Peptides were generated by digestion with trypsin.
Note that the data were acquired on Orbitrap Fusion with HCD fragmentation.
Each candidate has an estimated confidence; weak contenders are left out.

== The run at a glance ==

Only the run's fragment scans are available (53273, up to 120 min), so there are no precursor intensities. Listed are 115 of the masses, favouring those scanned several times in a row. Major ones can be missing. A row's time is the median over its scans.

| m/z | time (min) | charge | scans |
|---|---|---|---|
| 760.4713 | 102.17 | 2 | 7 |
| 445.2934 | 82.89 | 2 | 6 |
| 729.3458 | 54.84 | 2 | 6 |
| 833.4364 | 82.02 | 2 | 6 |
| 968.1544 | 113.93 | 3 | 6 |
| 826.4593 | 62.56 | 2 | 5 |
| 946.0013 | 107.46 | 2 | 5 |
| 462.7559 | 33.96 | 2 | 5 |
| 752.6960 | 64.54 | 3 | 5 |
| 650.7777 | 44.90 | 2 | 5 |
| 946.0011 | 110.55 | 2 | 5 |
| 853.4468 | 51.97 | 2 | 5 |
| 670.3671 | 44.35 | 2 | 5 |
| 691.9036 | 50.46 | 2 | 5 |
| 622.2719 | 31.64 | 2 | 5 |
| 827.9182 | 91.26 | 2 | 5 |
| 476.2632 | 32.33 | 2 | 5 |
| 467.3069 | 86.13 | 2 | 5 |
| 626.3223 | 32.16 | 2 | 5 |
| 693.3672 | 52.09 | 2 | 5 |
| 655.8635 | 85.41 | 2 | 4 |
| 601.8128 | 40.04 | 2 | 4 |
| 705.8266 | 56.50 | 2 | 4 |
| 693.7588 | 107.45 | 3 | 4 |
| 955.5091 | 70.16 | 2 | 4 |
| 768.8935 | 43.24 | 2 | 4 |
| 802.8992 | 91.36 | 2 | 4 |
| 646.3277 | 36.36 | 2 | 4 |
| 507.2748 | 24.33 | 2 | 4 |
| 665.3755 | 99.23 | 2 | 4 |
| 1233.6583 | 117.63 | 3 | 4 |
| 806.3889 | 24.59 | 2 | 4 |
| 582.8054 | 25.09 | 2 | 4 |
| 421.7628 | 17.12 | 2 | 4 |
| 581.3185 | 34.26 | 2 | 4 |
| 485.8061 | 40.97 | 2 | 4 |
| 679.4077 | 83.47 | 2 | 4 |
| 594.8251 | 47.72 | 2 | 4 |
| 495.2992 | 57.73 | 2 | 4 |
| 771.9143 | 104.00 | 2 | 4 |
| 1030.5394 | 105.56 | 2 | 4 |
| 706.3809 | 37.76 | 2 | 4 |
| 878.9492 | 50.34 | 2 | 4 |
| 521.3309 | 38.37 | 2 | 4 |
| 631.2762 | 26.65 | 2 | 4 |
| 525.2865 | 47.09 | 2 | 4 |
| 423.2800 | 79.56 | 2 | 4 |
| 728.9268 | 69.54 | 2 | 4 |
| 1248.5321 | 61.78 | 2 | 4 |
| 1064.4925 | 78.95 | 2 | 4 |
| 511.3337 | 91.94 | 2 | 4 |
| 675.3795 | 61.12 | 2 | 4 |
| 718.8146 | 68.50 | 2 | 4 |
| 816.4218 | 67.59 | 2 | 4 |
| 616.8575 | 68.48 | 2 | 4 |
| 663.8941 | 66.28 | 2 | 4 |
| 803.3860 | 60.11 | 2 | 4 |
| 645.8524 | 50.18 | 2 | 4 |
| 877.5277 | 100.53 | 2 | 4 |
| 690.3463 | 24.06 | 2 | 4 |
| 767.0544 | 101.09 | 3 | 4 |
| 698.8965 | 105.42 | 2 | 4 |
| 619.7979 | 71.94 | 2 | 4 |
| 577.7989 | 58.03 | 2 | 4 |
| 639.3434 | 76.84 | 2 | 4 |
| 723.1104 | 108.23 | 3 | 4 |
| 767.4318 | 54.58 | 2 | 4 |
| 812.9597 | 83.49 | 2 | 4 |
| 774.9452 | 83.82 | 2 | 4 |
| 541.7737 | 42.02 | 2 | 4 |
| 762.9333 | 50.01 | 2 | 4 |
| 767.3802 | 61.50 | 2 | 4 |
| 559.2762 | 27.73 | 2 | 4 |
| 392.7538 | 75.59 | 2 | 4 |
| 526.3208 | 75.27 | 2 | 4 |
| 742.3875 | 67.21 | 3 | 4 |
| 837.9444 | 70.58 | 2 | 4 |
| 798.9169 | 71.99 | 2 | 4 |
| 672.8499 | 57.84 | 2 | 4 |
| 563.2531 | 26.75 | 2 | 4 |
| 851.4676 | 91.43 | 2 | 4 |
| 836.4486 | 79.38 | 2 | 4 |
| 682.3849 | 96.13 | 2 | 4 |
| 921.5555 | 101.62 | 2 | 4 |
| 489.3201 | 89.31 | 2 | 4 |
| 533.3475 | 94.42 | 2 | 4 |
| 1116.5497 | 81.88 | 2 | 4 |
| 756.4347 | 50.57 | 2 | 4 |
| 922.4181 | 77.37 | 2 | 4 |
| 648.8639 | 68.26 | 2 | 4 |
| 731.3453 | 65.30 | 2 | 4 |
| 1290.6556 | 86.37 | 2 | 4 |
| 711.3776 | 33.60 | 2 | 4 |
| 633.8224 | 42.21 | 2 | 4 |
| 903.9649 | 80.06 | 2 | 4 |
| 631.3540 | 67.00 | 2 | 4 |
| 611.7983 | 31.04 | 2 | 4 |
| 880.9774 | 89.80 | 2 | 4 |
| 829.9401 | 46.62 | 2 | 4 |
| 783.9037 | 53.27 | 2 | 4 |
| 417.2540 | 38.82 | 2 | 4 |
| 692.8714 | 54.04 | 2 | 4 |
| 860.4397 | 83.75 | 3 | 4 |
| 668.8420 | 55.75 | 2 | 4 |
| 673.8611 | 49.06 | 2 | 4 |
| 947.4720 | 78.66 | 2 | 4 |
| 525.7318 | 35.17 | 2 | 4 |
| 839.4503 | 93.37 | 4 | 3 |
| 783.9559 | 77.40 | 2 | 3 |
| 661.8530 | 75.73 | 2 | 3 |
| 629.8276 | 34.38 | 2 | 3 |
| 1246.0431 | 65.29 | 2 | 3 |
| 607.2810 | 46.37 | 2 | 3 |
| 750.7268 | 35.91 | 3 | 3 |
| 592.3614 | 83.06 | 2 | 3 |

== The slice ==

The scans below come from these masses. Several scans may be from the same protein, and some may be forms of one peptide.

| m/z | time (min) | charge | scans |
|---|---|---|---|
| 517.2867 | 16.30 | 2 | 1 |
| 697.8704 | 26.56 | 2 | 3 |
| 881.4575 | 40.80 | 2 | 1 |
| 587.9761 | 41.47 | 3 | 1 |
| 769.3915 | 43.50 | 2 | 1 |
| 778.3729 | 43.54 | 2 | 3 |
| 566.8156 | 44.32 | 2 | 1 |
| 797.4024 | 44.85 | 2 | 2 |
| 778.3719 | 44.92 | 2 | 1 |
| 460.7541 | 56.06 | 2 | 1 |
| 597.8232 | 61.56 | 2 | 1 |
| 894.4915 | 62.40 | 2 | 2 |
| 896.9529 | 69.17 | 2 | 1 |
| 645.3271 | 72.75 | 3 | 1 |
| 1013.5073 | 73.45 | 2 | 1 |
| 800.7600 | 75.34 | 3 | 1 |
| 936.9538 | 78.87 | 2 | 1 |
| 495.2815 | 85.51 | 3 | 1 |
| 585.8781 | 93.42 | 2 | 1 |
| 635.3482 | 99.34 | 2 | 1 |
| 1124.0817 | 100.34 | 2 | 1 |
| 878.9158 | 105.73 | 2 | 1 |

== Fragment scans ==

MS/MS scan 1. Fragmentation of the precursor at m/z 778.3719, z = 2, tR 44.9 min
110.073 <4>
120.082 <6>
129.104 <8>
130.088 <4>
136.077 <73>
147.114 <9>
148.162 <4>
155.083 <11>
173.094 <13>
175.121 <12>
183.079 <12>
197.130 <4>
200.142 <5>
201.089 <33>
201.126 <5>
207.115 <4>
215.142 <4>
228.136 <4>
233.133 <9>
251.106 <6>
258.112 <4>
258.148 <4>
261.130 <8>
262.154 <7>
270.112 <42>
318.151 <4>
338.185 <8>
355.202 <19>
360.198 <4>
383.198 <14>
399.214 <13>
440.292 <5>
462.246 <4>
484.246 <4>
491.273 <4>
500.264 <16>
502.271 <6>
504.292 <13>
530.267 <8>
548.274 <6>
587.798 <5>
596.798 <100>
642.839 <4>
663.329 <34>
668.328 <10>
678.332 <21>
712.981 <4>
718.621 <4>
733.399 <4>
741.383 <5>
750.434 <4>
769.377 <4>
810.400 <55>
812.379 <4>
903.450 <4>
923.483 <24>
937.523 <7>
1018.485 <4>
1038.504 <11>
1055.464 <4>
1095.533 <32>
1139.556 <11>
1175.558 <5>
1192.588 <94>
Ions assigned:
H immonium: 110.073
F immonium: 120.082
Y immonium: 136.077
int(PG): 155.083
a2+: 173.094
y1+: 175.121
b2-H2O+: 183.079
b2+: 201.089
y2+: 262.154
int(PGD): 270.112
int(YPG): 318.151
int(PGDI): 383.198
y3+: 399.214
y7++: 462.246
y4+: 500.264
int(PGDIF): 530.267
y9++: 548.274
y10-H2O++: 587.798
y10++: 596.798
y5+: 663.329
y11++: 678.332
y6+: 810.400
y7+: 923.483
y8+: 1038.504
y9+: 1095.533
y10-NH3+: 1175.558
y10+: 1192.588
Top hit: EAYPGDIFYTHSR
Confidence: very strong, 99%

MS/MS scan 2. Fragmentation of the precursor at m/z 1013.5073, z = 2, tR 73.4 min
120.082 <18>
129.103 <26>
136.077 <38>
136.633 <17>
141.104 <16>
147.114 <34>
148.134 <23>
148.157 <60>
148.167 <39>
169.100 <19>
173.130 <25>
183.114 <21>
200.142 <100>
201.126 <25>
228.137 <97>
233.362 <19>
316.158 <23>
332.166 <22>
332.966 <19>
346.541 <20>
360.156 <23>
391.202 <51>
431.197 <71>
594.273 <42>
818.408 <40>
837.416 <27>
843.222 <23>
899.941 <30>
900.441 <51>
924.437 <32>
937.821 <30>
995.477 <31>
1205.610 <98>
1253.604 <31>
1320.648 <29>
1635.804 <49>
Ions assigned:
F immonium: 120.082
y1-H2O+: 129.103
Y immonium: 136.077
int(PA-CO): 141.104
y1+: 147.114
int(PA): 169.100
a2+: 200.142
b2+: 228.137
int(YPA): 332.166
b3+: 391.202
int(PAFD): 431.197
y16++: 818.408
y17++: 899.941
b8-H2O+: 900.441
y9+: 924.437
y10+: 995.477
y12+: 1205.610
y13+: 1320.648
y16+: 1635.804
Top hit: NIYPAFDPLASSSSSVNEK
Confidence: strong, 90%

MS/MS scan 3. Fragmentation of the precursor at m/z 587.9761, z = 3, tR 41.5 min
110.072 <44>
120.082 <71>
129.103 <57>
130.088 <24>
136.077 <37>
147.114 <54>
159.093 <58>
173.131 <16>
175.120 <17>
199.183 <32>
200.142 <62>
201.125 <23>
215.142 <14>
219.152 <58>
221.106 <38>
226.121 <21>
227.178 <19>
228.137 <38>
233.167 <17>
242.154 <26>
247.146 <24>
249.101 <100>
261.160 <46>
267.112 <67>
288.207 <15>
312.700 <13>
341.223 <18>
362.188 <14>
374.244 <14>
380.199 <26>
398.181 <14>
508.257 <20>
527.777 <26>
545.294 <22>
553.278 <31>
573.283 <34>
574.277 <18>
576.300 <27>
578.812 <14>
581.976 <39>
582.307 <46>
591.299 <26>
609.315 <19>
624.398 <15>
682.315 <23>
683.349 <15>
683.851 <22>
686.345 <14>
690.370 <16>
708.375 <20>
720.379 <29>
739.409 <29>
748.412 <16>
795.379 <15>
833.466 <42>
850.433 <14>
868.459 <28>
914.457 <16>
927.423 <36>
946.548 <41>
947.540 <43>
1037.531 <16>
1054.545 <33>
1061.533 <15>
Ions assigned:
H immonium: 110.072
y1-H2O+: 129.103
y1-NH3+: 130.088
y1+: 147.114
W immonium: 159.093
b2-H2O+: 249.101
y2+: 261.160
b2+: 267.112
y5++: 312.700
int(LIN): 341.223
b3-H2O+: 362.188
y3+: 374.244
b3+: 380.199
b4+: 508.257
y8++: 527.777
prec-H2O+++: 581.976
prec-NH3+++: 582.307
b5-H2O+: 591.299
b5+: 609.315
y5+: 624.398
y11-NH3++: 683.349
y11-NH3++ iso1: 683.851
b6-H2O+: 690.370
b6+: 708.375
y6+: 739.409
y12++: 748.412
y7+: 868.459
y8-NH3+: 1037.531
y8+: 1054.545
Top hit: EHLQTVWEDHLINK
Confidence: very strong, 99%

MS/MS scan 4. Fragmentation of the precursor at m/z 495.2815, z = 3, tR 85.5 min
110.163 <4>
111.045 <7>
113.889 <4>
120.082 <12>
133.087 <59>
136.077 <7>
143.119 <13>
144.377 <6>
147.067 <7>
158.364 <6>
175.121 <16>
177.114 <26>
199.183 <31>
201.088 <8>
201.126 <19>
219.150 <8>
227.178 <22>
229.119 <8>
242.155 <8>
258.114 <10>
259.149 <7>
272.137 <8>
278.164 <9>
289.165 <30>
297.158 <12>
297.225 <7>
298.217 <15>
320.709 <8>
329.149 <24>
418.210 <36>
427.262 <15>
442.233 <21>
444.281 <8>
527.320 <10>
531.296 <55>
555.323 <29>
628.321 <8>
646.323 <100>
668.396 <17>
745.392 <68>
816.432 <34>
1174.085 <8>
Ions assigned:
y1+: 175.121
a2+: 199.183
int(AE): 201.088
int(DL-CO): 201.126
b2+: 227.178
int(DL): 229.119
int(QI): 242.155
y2-NH3+: 272.137
y2+: 289.165
b3+: 298.217
int(AEQ): 329.149
y3+: 418.210
b4+: 427.262
int(LAEQ): 442.233
y4+: 531.296
b5+: 555.323
y5-H2O+: 628.321
y5+: 646.323
y6+: 745.392
y7+: 816.432
Top hit: LLAEQIAVDLENR
Confidence: very strong, 99%

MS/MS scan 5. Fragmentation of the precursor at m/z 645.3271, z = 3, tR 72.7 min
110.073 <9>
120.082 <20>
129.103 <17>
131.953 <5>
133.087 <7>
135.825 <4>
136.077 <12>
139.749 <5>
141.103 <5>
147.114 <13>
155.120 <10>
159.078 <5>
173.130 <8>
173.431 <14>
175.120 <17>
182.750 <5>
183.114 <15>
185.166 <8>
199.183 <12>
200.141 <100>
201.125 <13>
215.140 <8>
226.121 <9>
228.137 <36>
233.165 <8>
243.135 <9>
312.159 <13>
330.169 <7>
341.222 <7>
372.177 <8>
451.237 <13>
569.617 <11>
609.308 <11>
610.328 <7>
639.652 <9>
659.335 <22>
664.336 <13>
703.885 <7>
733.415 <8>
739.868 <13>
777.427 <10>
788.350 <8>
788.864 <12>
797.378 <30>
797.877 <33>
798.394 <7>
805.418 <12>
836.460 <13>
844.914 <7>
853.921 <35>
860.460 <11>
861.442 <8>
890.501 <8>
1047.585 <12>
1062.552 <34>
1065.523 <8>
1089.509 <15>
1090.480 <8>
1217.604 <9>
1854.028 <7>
Ions assigned:
H immonium: 110.073
F immonium: 120.082
int(SI-CO): 173.130
y1+: 175.120
int(SI-H2O): 183.114
a2+: 200.141
int(SI): 201.125
y3++: 226.121
b2+: 228.137
y5++: 330.169
b3+: 341.222
y3+: 451.237
y14+++: 569.617
y10++: 609.308
prec-NH3+++: 639.652
y5+: 659.335
y12++: 739.868
y13-NH3++: 788.864
y13++: 797.378
y13++ iso1: 797.877
y14-H2O++: 844.914
y14++: 853.921
y9+: 1089.509
y10+: 1217.604
Top hit: NLIDNFKDDSIAHFER
Confidence: very strong, 99%

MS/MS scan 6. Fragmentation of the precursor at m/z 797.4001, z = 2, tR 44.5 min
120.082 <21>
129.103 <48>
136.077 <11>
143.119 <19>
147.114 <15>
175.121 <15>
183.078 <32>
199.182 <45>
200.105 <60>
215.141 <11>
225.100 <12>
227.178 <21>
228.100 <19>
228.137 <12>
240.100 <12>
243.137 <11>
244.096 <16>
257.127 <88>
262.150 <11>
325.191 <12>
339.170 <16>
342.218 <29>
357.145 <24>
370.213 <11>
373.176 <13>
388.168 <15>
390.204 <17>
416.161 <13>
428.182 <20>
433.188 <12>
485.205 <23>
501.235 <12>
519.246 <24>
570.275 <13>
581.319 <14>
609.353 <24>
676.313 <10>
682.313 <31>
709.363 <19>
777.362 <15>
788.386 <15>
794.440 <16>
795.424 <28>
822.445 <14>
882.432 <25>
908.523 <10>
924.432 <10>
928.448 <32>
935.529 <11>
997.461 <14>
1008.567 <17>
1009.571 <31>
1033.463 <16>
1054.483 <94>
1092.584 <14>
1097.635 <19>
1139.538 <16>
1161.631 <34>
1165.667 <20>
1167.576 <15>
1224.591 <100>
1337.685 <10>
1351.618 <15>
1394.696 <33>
Ions assigned:
y1-H2O+: 129.103
Y immonium: 136.077
y1+: 147.114
b2-NH3+: 183.078
b2+: 200.105
int(GIG): 228.137
b3-NH3+: 240.100
int(QD): 244.096
b3+: 257.127
a4+: 342.218
b4+: 370.213
y3-NH3+: 373.176
y3+: 390.204
y4-H2O+: 501.235
y4+: 519.246
y5+: 682.313
y7+: 882.432
y8+: 997.461
y9+: 1054.483
y10+: 1167.576
y11+: 1224.591
y12+: 1337.685
y13+: 1394.696
Top hit: AQGIGIGDSIYEQDK
Confidence: very strong, 99%
Another precursor seems to contribute: FGGGNPELLTQM(+15.99)VSK/2 at m/z 797.41, with b5+ 433.188, y6+ 709.363, y7+ 822.445, y8+ 935.529, y10+ 1161.631

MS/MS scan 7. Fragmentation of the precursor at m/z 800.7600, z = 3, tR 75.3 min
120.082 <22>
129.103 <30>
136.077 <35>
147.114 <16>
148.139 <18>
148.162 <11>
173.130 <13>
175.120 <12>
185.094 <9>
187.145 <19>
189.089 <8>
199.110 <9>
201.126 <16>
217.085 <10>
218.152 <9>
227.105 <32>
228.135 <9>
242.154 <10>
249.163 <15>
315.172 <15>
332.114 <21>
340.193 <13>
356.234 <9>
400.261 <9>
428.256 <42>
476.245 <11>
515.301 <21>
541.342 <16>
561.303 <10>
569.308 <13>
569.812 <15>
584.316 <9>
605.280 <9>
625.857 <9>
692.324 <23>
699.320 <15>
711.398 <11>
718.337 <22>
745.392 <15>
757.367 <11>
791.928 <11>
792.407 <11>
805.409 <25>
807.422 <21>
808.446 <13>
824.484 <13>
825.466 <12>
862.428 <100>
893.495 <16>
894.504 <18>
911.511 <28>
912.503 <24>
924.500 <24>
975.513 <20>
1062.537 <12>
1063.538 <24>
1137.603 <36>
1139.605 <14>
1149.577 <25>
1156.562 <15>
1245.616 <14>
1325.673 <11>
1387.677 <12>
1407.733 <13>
Ions assigned:
y1-H2O+: 129.103
Y immonium: 136.077
y1+: 147.114
y2-NH3+: 201.126
y2+: 218.152
int(PEI): 340.193
y4+: 476.245
b10++: 569.308
b10++ iso1: 569.812
y5+: 605.280
b11++: 625.857
y6+: 692.324
b6+: 711.398
y7+: 805.409
b7+: 824.484
y8+: 862.428
b8-H2O+: 893.495
b8-H2O+ iso1: 894.504
b8+: 911.511
y9+: 975.513
y10+: 1062.537
y10+ iso1: 1063.538
b10+: 1137.603
y11+: 1149.577
Top hit: VPHTIYLSPEISSIGLSEEEAK at M+1
Confidence: strong, 90%

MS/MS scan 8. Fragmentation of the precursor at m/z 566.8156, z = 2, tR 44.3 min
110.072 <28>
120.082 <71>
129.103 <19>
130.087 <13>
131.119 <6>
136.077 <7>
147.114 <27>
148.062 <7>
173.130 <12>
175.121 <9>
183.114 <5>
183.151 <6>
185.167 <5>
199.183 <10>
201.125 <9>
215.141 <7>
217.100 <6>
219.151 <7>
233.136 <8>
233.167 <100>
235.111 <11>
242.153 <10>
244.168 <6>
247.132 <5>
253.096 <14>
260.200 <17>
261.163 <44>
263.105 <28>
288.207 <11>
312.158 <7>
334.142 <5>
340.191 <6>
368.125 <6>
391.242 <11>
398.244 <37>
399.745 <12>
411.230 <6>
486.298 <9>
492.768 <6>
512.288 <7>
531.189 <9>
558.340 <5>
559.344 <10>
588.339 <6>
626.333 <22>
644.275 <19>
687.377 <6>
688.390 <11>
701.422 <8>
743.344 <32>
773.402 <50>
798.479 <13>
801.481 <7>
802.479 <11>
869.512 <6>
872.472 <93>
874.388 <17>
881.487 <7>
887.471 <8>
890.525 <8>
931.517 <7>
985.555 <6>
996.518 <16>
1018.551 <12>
Ions assigned:
F immonium: 120.082
y1-H2O+: 129.103
y1-NH3+: 130.087
y1+: 147.114
a2+: 233.167
y2+: 244.168
b2+: 261.163
y4+: 398.244
y5+: 512.288
y6+: 626.333
y7+: 773.402
y8+: 872.472
y9+: 985.555
Top hit: FIVFNNPGPK
Confidence: very strong, 99%

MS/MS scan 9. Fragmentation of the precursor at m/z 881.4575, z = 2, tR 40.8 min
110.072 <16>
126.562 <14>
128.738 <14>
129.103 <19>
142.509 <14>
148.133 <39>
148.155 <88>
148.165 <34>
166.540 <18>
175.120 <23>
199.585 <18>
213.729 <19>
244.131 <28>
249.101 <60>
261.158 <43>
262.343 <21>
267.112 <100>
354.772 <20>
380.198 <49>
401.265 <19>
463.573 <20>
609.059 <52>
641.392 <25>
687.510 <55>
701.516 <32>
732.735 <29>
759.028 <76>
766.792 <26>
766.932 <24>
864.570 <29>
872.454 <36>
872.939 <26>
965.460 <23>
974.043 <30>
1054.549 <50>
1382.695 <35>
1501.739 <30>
The same neutral mass as scan 3, in a different charge state. Recurring here: that scan's b2+, b3+, y2+ and y8+.
Ions assigned:
H immonium: 110.072
y1-H2O+: 129.103
y2-NH3+: 244.131
b2-H2O+: 249.101
y2+: 261.158
b2+: 267.112
b3+: 380.198
prec-H2O++: 872.454
prec-NH3++: 872.939
y8+: 1054.549
y11+: 1382.695
b12+: 1501.739
Top hit: EHLQTVWEDHLINK
Confidence: strong, 90%

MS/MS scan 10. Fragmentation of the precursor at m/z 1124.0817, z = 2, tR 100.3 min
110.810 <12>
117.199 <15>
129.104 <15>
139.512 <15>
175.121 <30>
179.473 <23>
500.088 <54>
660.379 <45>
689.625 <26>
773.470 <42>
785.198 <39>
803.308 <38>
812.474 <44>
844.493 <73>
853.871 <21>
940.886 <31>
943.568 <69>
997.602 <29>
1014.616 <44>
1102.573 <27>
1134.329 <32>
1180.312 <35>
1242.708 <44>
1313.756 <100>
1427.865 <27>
Ions assigned:
y1-H2O+: 129.104
y6+: 660.379
y7+: 773.470
b8-H2O+: 803.308
y8+: 844.493
y9+: 943.568
y10+: 1014.616
y12+: 1242.708
y13+: 1313.756
Top hit: SGETEDTTIADLAVALNTGQIK
Confidence: weak, 60%

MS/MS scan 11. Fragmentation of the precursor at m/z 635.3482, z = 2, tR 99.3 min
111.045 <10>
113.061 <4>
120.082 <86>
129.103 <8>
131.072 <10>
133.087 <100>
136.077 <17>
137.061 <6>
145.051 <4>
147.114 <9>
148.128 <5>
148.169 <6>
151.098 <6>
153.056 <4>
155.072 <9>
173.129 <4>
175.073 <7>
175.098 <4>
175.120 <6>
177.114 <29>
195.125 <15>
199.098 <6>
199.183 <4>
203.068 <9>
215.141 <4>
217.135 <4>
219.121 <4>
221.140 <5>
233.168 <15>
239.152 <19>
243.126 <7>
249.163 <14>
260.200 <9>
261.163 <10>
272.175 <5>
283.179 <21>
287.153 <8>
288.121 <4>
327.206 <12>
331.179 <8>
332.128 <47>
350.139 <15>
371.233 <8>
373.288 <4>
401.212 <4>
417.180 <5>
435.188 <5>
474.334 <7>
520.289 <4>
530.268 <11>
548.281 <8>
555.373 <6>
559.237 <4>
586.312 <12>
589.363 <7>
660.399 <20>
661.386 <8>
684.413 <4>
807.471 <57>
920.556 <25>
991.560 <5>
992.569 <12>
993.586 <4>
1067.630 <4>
Ions assigned:
F immonium: 120.082
y1-H2O+: 129.103
y1+: 147.114
a2+: 175.073
b2+: 203.068
y2+: 260.200
int(ADT): 288.121
b3-H2O+: 332.128
b3+: 350.139
y3+: 373.288
y4+: 474.334
y5+: 589.363
y6+: 660.399
y7+: 807.471
y8+: 920.556
y9+: 1067.630
Top hit: DSFLFADTILK
Confidence: very strong, 99%

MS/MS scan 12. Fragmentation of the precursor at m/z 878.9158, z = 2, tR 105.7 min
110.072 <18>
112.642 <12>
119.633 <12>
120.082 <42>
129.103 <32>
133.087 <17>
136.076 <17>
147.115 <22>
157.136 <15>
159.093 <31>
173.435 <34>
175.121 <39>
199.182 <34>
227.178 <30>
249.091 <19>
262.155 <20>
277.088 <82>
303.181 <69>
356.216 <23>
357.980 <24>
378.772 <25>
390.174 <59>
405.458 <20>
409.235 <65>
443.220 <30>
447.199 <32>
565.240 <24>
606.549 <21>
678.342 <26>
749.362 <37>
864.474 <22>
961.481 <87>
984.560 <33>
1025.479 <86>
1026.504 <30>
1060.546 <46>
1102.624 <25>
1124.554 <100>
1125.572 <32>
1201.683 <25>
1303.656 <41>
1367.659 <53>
Ions assigned:
F immonium: 120.082
W immonium: 159.093
y1+: 175.121
a2+: 249.091
b2+: 277.088
y2+: 303.181
b3+: 390.174
b4+: 447.199
y4+: 565.240
y6+: 749.362
y8-CH4SO+: 961.481
y8+: 1025.479
y9+: 1124.554
y11-CH4SO+: 1303.656
y11+: 1367.659
Top hit: M(+15.99)ELGWVFEALM(+15.99)DQR
Confidence: very strong, 99%

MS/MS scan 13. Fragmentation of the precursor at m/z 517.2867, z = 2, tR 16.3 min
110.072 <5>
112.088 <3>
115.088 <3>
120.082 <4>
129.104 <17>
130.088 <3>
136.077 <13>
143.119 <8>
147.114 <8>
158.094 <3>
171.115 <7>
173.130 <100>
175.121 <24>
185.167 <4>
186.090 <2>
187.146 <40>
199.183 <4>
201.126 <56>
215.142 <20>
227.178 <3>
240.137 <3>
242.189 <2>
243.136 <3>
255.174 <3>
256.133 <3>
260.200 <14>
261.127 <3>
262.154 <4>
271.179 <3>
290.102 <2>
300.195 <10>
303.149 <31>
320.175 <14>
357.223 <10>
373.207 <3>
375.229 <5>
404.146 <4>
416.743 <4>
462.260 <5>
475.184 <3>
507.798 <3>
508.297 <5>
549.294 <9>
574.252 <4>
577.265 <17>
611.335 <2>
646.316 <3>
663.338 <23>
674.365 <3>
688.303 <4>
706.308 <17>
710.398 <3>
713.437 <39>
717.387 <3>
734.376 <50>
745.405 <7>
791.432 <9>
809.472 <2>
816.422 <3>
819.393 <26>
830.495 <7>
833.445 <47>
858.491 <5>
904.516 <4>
Ions assigned:
y1-H2O+: 129.104
y1-NH3+: 130.088
int(VA-CO): 143.119
y1+: 147.114
int(AN-CO): 158.094
int(VA): 171.115
a2+: 173.130
int(AN): 186.090
b2+: 201.126
y2-H2O+: 242.189
y2+: 260.200
int(SSD): 290.102
b3+: 300.195
y3+: 375.229
int(NSSD): 404.146
y4+: 462.260
y5+: 549.294
y6-NH3+: 646.316
y6+: 663.338
y7+: 734.376
y8-NH3+: 816.422
y8+: 833.445
Top hit: SLVANSSDLK
Confidence: very strong, 99%
Another precursor seems to contribute: YRPGTVALR/2 at m/z 516.81, with y1+ 175.121, b2+ 320.175, b6+ 674.365, y7+ 713.437, b7+ 745.405, b8+ 858.491

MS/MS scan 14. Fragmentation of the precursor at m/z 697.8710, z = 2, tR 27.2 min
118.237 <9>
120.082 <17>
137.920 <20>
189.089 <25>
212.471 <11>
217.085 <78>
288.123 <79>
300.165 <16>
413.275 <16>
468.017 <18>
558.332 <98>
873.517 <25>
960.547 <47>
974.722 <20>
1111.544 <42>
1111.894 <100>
Ions assigned:
F immonium: 120.082
a2+: 189.089
b2+: 217.085
b3+: 288.123
y5+: 558.332
y8+: 873.517
y9+: 960.547
Top hit: SEAFSTTLPSQVK
Confidence: strong, 90%

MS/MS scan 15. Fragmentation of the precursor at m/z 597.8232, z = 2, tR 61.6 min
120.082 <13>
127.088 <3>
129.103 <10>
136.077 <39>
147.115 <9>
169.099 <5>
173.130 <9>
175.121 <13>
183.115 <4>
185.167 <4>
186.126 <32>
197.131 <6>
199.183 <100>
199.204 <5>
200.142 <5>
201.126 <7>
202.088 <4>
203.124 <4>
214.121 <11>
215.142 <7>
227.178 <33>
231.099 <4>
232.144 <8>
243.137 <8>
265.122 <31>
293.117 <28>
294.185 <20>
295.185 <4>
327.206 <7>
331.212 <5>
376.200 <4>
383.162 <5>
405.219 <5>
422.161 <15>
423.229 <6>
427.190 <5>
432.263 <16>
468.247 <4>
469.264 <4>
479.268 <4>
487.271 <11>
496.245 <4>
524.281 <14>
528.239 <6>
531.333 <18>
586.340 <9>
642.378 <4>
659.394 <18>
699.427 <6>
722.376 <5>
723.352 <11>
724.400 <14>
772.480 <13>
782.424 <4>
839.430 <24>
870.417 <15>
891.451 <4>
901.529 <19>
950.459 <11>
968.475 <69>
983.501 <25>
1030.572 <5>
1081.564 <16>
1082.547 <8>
Ions assigned:
F immonium: 120.082
y1-H2O+: 129.103
y1+: 147.115
a2+: 199.183
b2+: 227.178
y2+: 294.185
y3-H2O+: 405.219
y3+: 423.229
y4+: 524.281
y6+: 724.400
y7+: 839.430
y8-H2O+: 950.459
y8+: 968.475
y9+: 1081.564
Top hit: LLEDSLTEFK
Confidence: very strong, 99%
Another precursor seems to contribute: NVLFEDFQGK/2 at m/z 598.81, with b2+ 214.121, b3+ 327.206, y4+ 479.268, y7+ 870.417, y8+ 983.501

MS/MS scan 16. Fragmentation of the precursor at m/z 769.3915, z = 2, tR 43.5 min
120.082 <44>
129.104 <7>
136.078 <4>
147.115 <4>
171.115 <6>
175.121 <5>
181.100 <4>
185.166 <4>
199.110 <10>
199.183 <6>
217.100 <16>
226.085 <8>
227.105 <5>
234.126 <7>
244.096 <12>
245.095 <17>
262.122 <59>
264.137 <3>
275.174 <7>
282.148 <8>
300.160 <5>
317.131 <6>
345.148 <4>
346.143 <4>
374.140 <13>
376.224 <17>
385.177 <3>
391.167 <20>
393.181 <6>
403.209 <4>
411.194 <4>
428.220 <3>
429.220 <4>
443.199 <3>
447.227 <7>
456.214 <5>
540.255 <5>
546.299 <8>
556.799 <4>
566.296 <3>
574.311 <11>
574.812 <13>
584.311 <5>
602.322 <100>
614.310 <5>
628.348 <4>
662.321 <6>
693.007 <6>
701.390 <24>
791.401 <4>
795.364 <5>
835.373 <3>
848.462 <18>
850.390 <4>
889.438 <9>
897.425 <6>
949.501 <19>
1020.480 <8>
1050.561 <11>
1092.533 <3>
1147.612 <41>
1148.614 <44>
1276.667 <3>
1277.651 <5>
Ions assigned:
F immonium: 120.082
y1-H2O+: 129.104
y1+: 147.115
int(PT-CO): 171.115
int(PT-H2O): 181.100
int(PT): 199.110
int(NE-H2O): 226.085
int(EP): 227.105
a2+: 234.126
int(NE): 244.096
b2-NH3+: 245.095
b2+: 262.122
y3+: 275.174
int(PTT-H2O): 282.148
int(PTT): 300.160
b3-NH3+: 374.140
y4+: 376.224
int(PETG): 385.177
b3+: 391.167
int(PTTF): 447.227
int(PETGA): 456.214
int(PTTFV): 546.299
y11++: 574.311
y11++ iso1: 574.812
y6-H2O+: 584.311
y6+: 602.322
y7+: 701.390
y8+: 848.462
y10+: 1050.561
y11+: 1147.612
y11+ iso1: 1148.614
y12+: 1276.667
Top hit: FNEPTTFVPETGAK
Confidence: very strong, 99%

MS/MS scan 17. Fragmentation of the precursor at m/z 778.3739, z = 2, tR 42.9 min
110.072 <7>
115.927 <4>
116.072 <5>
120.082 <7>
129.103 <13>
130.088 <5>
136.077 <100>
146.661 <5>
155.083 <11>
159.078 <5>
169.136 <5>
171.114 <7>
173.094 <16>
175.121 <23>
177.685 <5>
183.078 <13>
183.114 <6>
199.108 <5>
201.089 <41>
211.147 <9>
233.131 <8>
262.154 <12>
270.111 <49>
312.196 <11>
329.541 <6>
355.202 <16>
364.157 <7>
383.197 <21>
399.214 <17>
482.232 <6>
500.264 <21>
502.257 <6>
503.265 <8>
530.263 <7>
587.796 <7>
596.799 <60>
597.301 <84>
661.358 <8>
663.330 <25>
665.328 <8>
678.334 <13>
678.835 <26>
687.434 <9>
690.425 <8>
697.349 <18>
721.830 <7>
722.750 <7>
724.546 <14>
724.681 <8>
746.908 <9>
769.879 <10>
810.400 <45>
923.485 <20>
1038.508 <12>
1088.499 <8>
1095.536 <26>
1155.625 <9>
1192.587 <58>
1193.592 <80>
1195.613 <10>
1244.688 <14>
The same precursor as scan 1, but 2 min earlier. Shared peaks include that scan's y5+, y6+, y7+, y8+, y9+, y10+, y10++ and y11++.
Ions assigned:
H immonium: 110.072
F immonium: 120.082
Y immonium: 136.077
int(PG): 155.083
a2+: 173.094
y1+: 175.121
b2-H2O+: 183.078
b2+: 201.089
y2+: 262.154
int(PGD): 270.111
b3+: 364.157
int(PGDI): 383.197
y3+: 399.214
y4+: 500.264
y10-H2O++: 587.796
y10++: 596.799
y10++ iso1: 597.301
y5+: 663.330
y11++: 678.334
y6+: 810.400
y7+: 923.485
y8+: 1038.508
y9+: 1095.536
y10+: 1192.587
y10+ iso1: 1193.592
Top hit: EAYPGDIFYTHSR
Confidence: very strong, 99%

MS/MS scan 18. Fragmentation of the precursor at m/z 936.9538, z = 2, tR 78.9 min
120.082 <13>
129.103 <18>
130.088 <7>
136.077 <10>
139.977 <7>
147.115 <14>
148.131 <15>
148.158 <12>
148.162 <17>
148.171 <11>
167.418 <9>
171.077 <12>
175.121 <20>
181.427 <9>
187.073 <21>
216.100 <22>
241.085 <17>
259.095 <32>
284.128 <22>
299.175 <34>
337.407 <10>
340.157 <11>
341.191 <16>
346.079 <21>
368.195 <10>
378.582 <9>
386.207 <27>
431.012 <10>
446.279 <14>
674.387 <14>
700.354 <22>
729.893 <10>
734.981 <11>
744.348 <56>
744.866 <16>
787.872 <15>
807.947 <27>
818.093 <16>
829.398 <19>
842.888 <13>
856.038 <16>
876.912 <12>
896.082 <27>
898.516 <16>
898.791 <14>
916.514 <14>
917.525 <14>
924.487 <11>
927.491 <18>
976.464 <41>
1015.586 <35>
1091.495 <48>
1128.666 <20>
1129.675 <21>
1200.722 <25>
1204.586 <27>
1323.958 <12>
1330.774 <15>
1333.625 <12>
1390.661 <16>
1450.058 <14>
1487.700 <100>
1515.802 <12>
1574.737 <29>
Ions assigned:
F immonium: 120.082
Y immonium: 136.077
y1+: 175.121
int(PGE): 284.128
b3+: 299.175
b4-H2O+: 368.195
b4+: 386.207
y5+: 700.354
y12++: 744.348
y13++: 787.872
y6+: 829.398
y14-H2O++: 842.888
y7+: 976.464
y8+: 1091.495
y9+: 1204.586
y10+: 1333.625
y11+: 1390.661
y12+: 1487.700
y13+: 1574.737
Top hit: VAQSPGEIDFETFYNR
Confidence: very strong, 99%

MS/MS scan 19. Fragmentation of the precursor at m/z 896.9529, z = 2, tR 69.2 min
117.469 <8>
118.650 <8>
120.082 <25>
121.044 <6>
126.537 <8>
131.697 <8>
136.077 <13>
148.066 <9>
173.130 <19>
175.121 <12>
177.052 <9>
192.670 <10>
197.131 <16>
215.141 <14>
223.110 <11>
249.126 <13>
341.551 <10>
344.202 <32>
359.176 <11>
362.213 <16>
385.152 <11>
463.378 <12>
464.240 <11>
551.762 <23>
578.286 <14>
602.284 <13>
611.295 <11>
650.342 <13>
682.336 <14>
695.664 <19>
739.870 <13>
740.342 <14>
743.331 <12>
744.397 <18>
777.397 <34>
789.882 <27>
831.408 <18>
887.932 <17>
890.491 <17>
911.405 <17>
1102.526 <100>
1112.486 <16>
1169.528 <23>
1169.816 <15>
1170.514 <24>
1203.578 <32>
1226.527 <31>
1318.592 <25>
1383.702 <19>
Ions assigned:
F immonium: 120.082
y1+: 175.121
b2-H2O+: 197.131
b2+: 215.141
int(TF): 249.126
b3-H2O+: 344.202
b3+: 362.213
y4+: 464.240
y10++: 551.762
y11++: 602.284
y5+: 611.295
y6+: 682.336
y14++: 789.882
y15-H2O++: 831.408
prec-H2O++: 887.932
y10+: 1102.526
y11+: 1203.578
y12+: 1318.592
Top hit: ITFLDTPGHEAFSAMR
Confidence: very strong, 98%

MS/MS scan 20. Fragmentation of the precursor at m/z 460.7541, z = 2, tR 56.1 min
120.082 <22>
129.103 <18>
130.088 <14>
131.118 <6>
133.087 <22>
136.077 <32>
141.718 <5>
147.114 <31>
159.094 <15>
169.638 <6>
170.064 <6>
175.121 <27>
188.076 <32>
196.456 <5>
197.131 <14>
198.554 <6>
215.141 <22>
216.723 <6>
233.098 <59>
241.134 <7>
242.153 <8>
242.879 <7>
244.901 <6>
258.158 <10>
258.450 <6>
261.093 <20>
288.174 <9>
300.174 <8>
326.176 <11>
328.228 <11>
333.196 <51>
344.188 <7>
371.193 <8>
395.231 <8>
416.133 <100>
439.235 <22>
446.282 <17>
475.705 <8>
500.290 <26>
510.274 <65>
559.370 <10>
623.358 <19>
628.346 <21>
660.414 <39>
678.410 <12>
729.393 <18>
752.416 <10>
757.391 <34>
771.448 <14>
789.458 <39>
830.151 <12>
Ions assigned:
y1-H2O+: 129.103
y1-NH3+: 130.088
y1+: 147.114
W immonium: 159.094
a2+: 233.098
b2+: 261.093
int(ETL-H2O): 326.176
int(TLL): 328.228
y2+: 333.196
int(ETL): 344.188
y6++: 395.231
y3+: 446.282
y4+: 559.370
y5+: 660.414
y6-H2O+: 771.448
y6+: 789.458
Top hit: METLLWK
Confidence: very strong, 99%

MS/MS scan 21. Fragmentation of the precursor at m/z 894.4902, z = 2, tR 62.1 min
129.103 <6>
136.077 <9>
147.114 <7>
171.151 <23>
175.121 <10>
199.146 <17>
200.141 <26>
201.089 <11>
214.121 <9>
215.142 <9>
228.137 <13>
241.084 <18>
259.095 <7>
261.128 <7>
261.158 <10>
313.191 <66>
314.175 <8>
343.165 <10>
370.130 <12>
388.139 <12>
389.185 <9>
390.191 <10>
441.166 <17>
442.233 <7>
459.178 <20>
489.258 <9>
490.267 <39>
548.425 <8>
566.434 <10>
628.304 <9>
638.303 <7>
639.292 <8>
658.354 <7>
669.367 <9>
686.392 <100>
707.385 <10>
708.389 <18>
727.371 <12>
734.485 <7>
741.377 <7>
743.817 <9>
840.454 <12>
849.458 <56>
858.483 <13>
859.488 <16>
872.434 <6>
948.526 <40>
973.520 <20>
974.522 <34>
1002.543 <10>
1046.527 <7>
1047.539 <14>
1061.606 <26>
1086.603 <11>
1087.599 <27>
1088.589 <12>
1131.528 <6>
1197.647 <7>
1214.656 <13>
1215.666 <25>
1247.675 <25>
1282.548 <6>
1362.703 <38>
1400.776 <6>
Ions assigned:
y1-H2O+: 129.103
Y immonium: 136.077
y1+: 147.114
a2+: 171.151
b2+: 199.146
int(NI-CO): 200.141
int(VN): 214.121
int(NI): 228.137
int(YP): 261.128
y2+: 261.158
b3+: 313.191
int(NID): 343.165
int(VNID): 442.233
y4+: 490.267
y6-NH3+: 669.367
y6+: 686.392
b7+: 727.371
b8+: 840.454
y7+: 849.458
y8+: 948.526
y9+: 1061.606
y11+: 1247.675
y12+: 1362.703
Top hit: VVNIDGEIVYPVTQNK
Confidence: very strong, 99%

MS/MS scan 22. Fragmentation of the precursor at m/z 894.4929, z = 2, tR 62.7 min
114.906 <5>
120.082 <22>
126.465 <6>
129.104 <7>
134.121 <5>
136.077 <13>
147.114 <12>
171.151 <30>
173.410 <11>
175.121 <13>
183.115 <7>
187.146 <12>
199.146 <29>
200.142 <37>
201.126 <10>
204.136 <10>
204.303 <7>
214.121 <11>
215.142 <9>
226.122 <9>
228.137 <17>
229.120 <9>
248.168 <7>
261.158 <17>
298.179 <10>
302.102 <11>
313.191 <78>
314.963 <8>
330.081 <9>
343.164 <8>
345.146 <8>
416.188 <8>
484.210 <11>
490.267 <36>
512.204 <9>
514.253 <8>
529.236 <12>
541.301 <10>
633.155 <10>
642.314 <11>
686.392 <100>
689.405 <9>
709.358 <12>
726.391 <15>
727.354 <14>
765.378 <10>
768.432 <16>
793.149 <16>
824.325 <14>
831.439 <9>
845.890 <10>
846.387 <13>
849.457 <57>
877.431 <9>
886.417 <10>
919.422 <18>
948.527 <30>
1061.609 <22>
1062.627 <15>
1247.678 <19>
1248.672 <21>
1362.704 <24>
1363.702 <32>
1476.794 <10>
The same precursor as scan 21. Shared peaks include that scan's y2+, y4+, y6+, y7+, y8+, y9+, y11+ and y12+.
Ions assigned:
y1-H2O+: 129.104
Y immonium: 136.077
y1+: 147.114
a2+: 171.151
int(VT-H2O): 183.115
b2+: 199.146
int(NI-CO): 200.142
int(VT): 201.126
int(VN): 214.121
int(NI): 228.137
int(ID): 229.120
y2+: 261.158
int(PVT): 298.179
int(DGE): 302.102
b3+: 313.191
int(NID): 343.164
y4+: 490.267
b5+: 541.301
y6+: 686.392
b7-H2O+: 709.358
y7-H2O+: 831.439
y7+: 849.457
y8+: 948.527
y9+: 1061.609
y11+: 1247.678
y11+ iso1: 1248.672
y12+: 1362.704
y12+ iso1: 1363.702
Top hit: VVNIDGEIVYPVTQNK
Confidence: very strong, 99%

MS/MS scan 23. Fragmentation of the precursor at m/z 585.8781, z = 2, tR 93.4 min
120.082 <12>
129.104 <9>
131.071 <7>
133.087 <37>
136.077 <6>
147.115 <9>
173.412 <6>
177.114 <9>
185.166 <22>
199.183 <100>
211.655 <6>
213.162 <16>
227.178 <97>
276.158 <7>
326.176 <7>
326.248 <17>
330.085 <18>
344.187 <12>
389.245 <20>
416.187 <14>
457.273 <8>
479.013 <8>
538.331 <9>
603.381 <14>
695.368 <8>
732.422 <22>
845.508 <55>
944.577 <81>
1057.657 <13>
Ions assigned:
y1-H2O+: 129.104
y1+: 147.115
int(LV-CO): 185.166
a2+: 199.183
int(LV): 213.162
b2+: 227.178
y2+: 276.158
int(LET-H2O): 326.176
b3+: 326.248
int(LET): 344.187
y3+: 389.245
int(LETL): 457.273
y5+: 603.381
y6+: 732.422
y7+: 845.508
y8+: 944.577
y9+: 1057.657
Top hit: ILVLETLLEK
Confidence: very strong, 99%

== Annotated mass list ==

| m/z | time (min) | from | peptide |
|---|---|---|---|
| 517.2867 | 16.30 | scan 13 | SLVANSSDLK |
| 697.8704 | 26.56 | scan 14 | SEAFSTTLPSQVK |
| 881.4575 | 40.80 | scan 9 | EHLQTVWEDHLINK |
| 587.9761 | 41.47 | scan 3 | EHLQTVWEDHLINK |
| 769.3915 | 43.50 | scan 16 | FNEPTTFVPETGAK |
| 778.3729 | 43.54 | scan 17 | EAYPGDIFYTHSR |
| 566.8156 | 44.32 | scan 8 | FIVFNNPGPK |
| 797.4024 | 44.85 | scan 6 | AQGIGIGDSIYEQDK |
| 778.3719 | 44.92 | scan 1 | EAYPGDIFYTHSR |
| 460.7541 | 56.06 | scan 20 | METLLWK |
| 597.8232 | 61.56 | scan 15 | LLEDSLTEFK |
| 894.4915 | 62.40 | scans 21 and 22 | VVNIDGEIVYPVTQNK |
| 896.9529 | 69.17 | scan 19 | ITFLDTPGHEAFSAMR |
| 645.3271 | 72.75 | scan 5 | NLIDNFKDDSIAHFER |
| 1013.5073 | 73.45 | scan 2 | NIYPAFDPLASSSSSVNEK |
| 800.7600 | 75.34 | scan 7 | VPHTIYLSPEISSIGLSEEEAK at M+1 |
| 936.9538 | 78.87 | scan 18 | VAQSPGEIDFETFYNR |
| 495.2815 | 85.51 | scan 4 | LLAEQIAVDLENR |
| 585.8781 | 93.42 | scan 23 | ILVLETLLEK |
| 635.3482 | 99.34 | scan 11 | DSFLFADTILK |
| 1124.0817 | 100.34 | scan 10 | SGETEDTTIADLAVALNTGQIK (uncertain) |
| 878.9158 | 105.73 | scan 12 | M(+15.99)ELGWVFEALM(+15.99)DQR |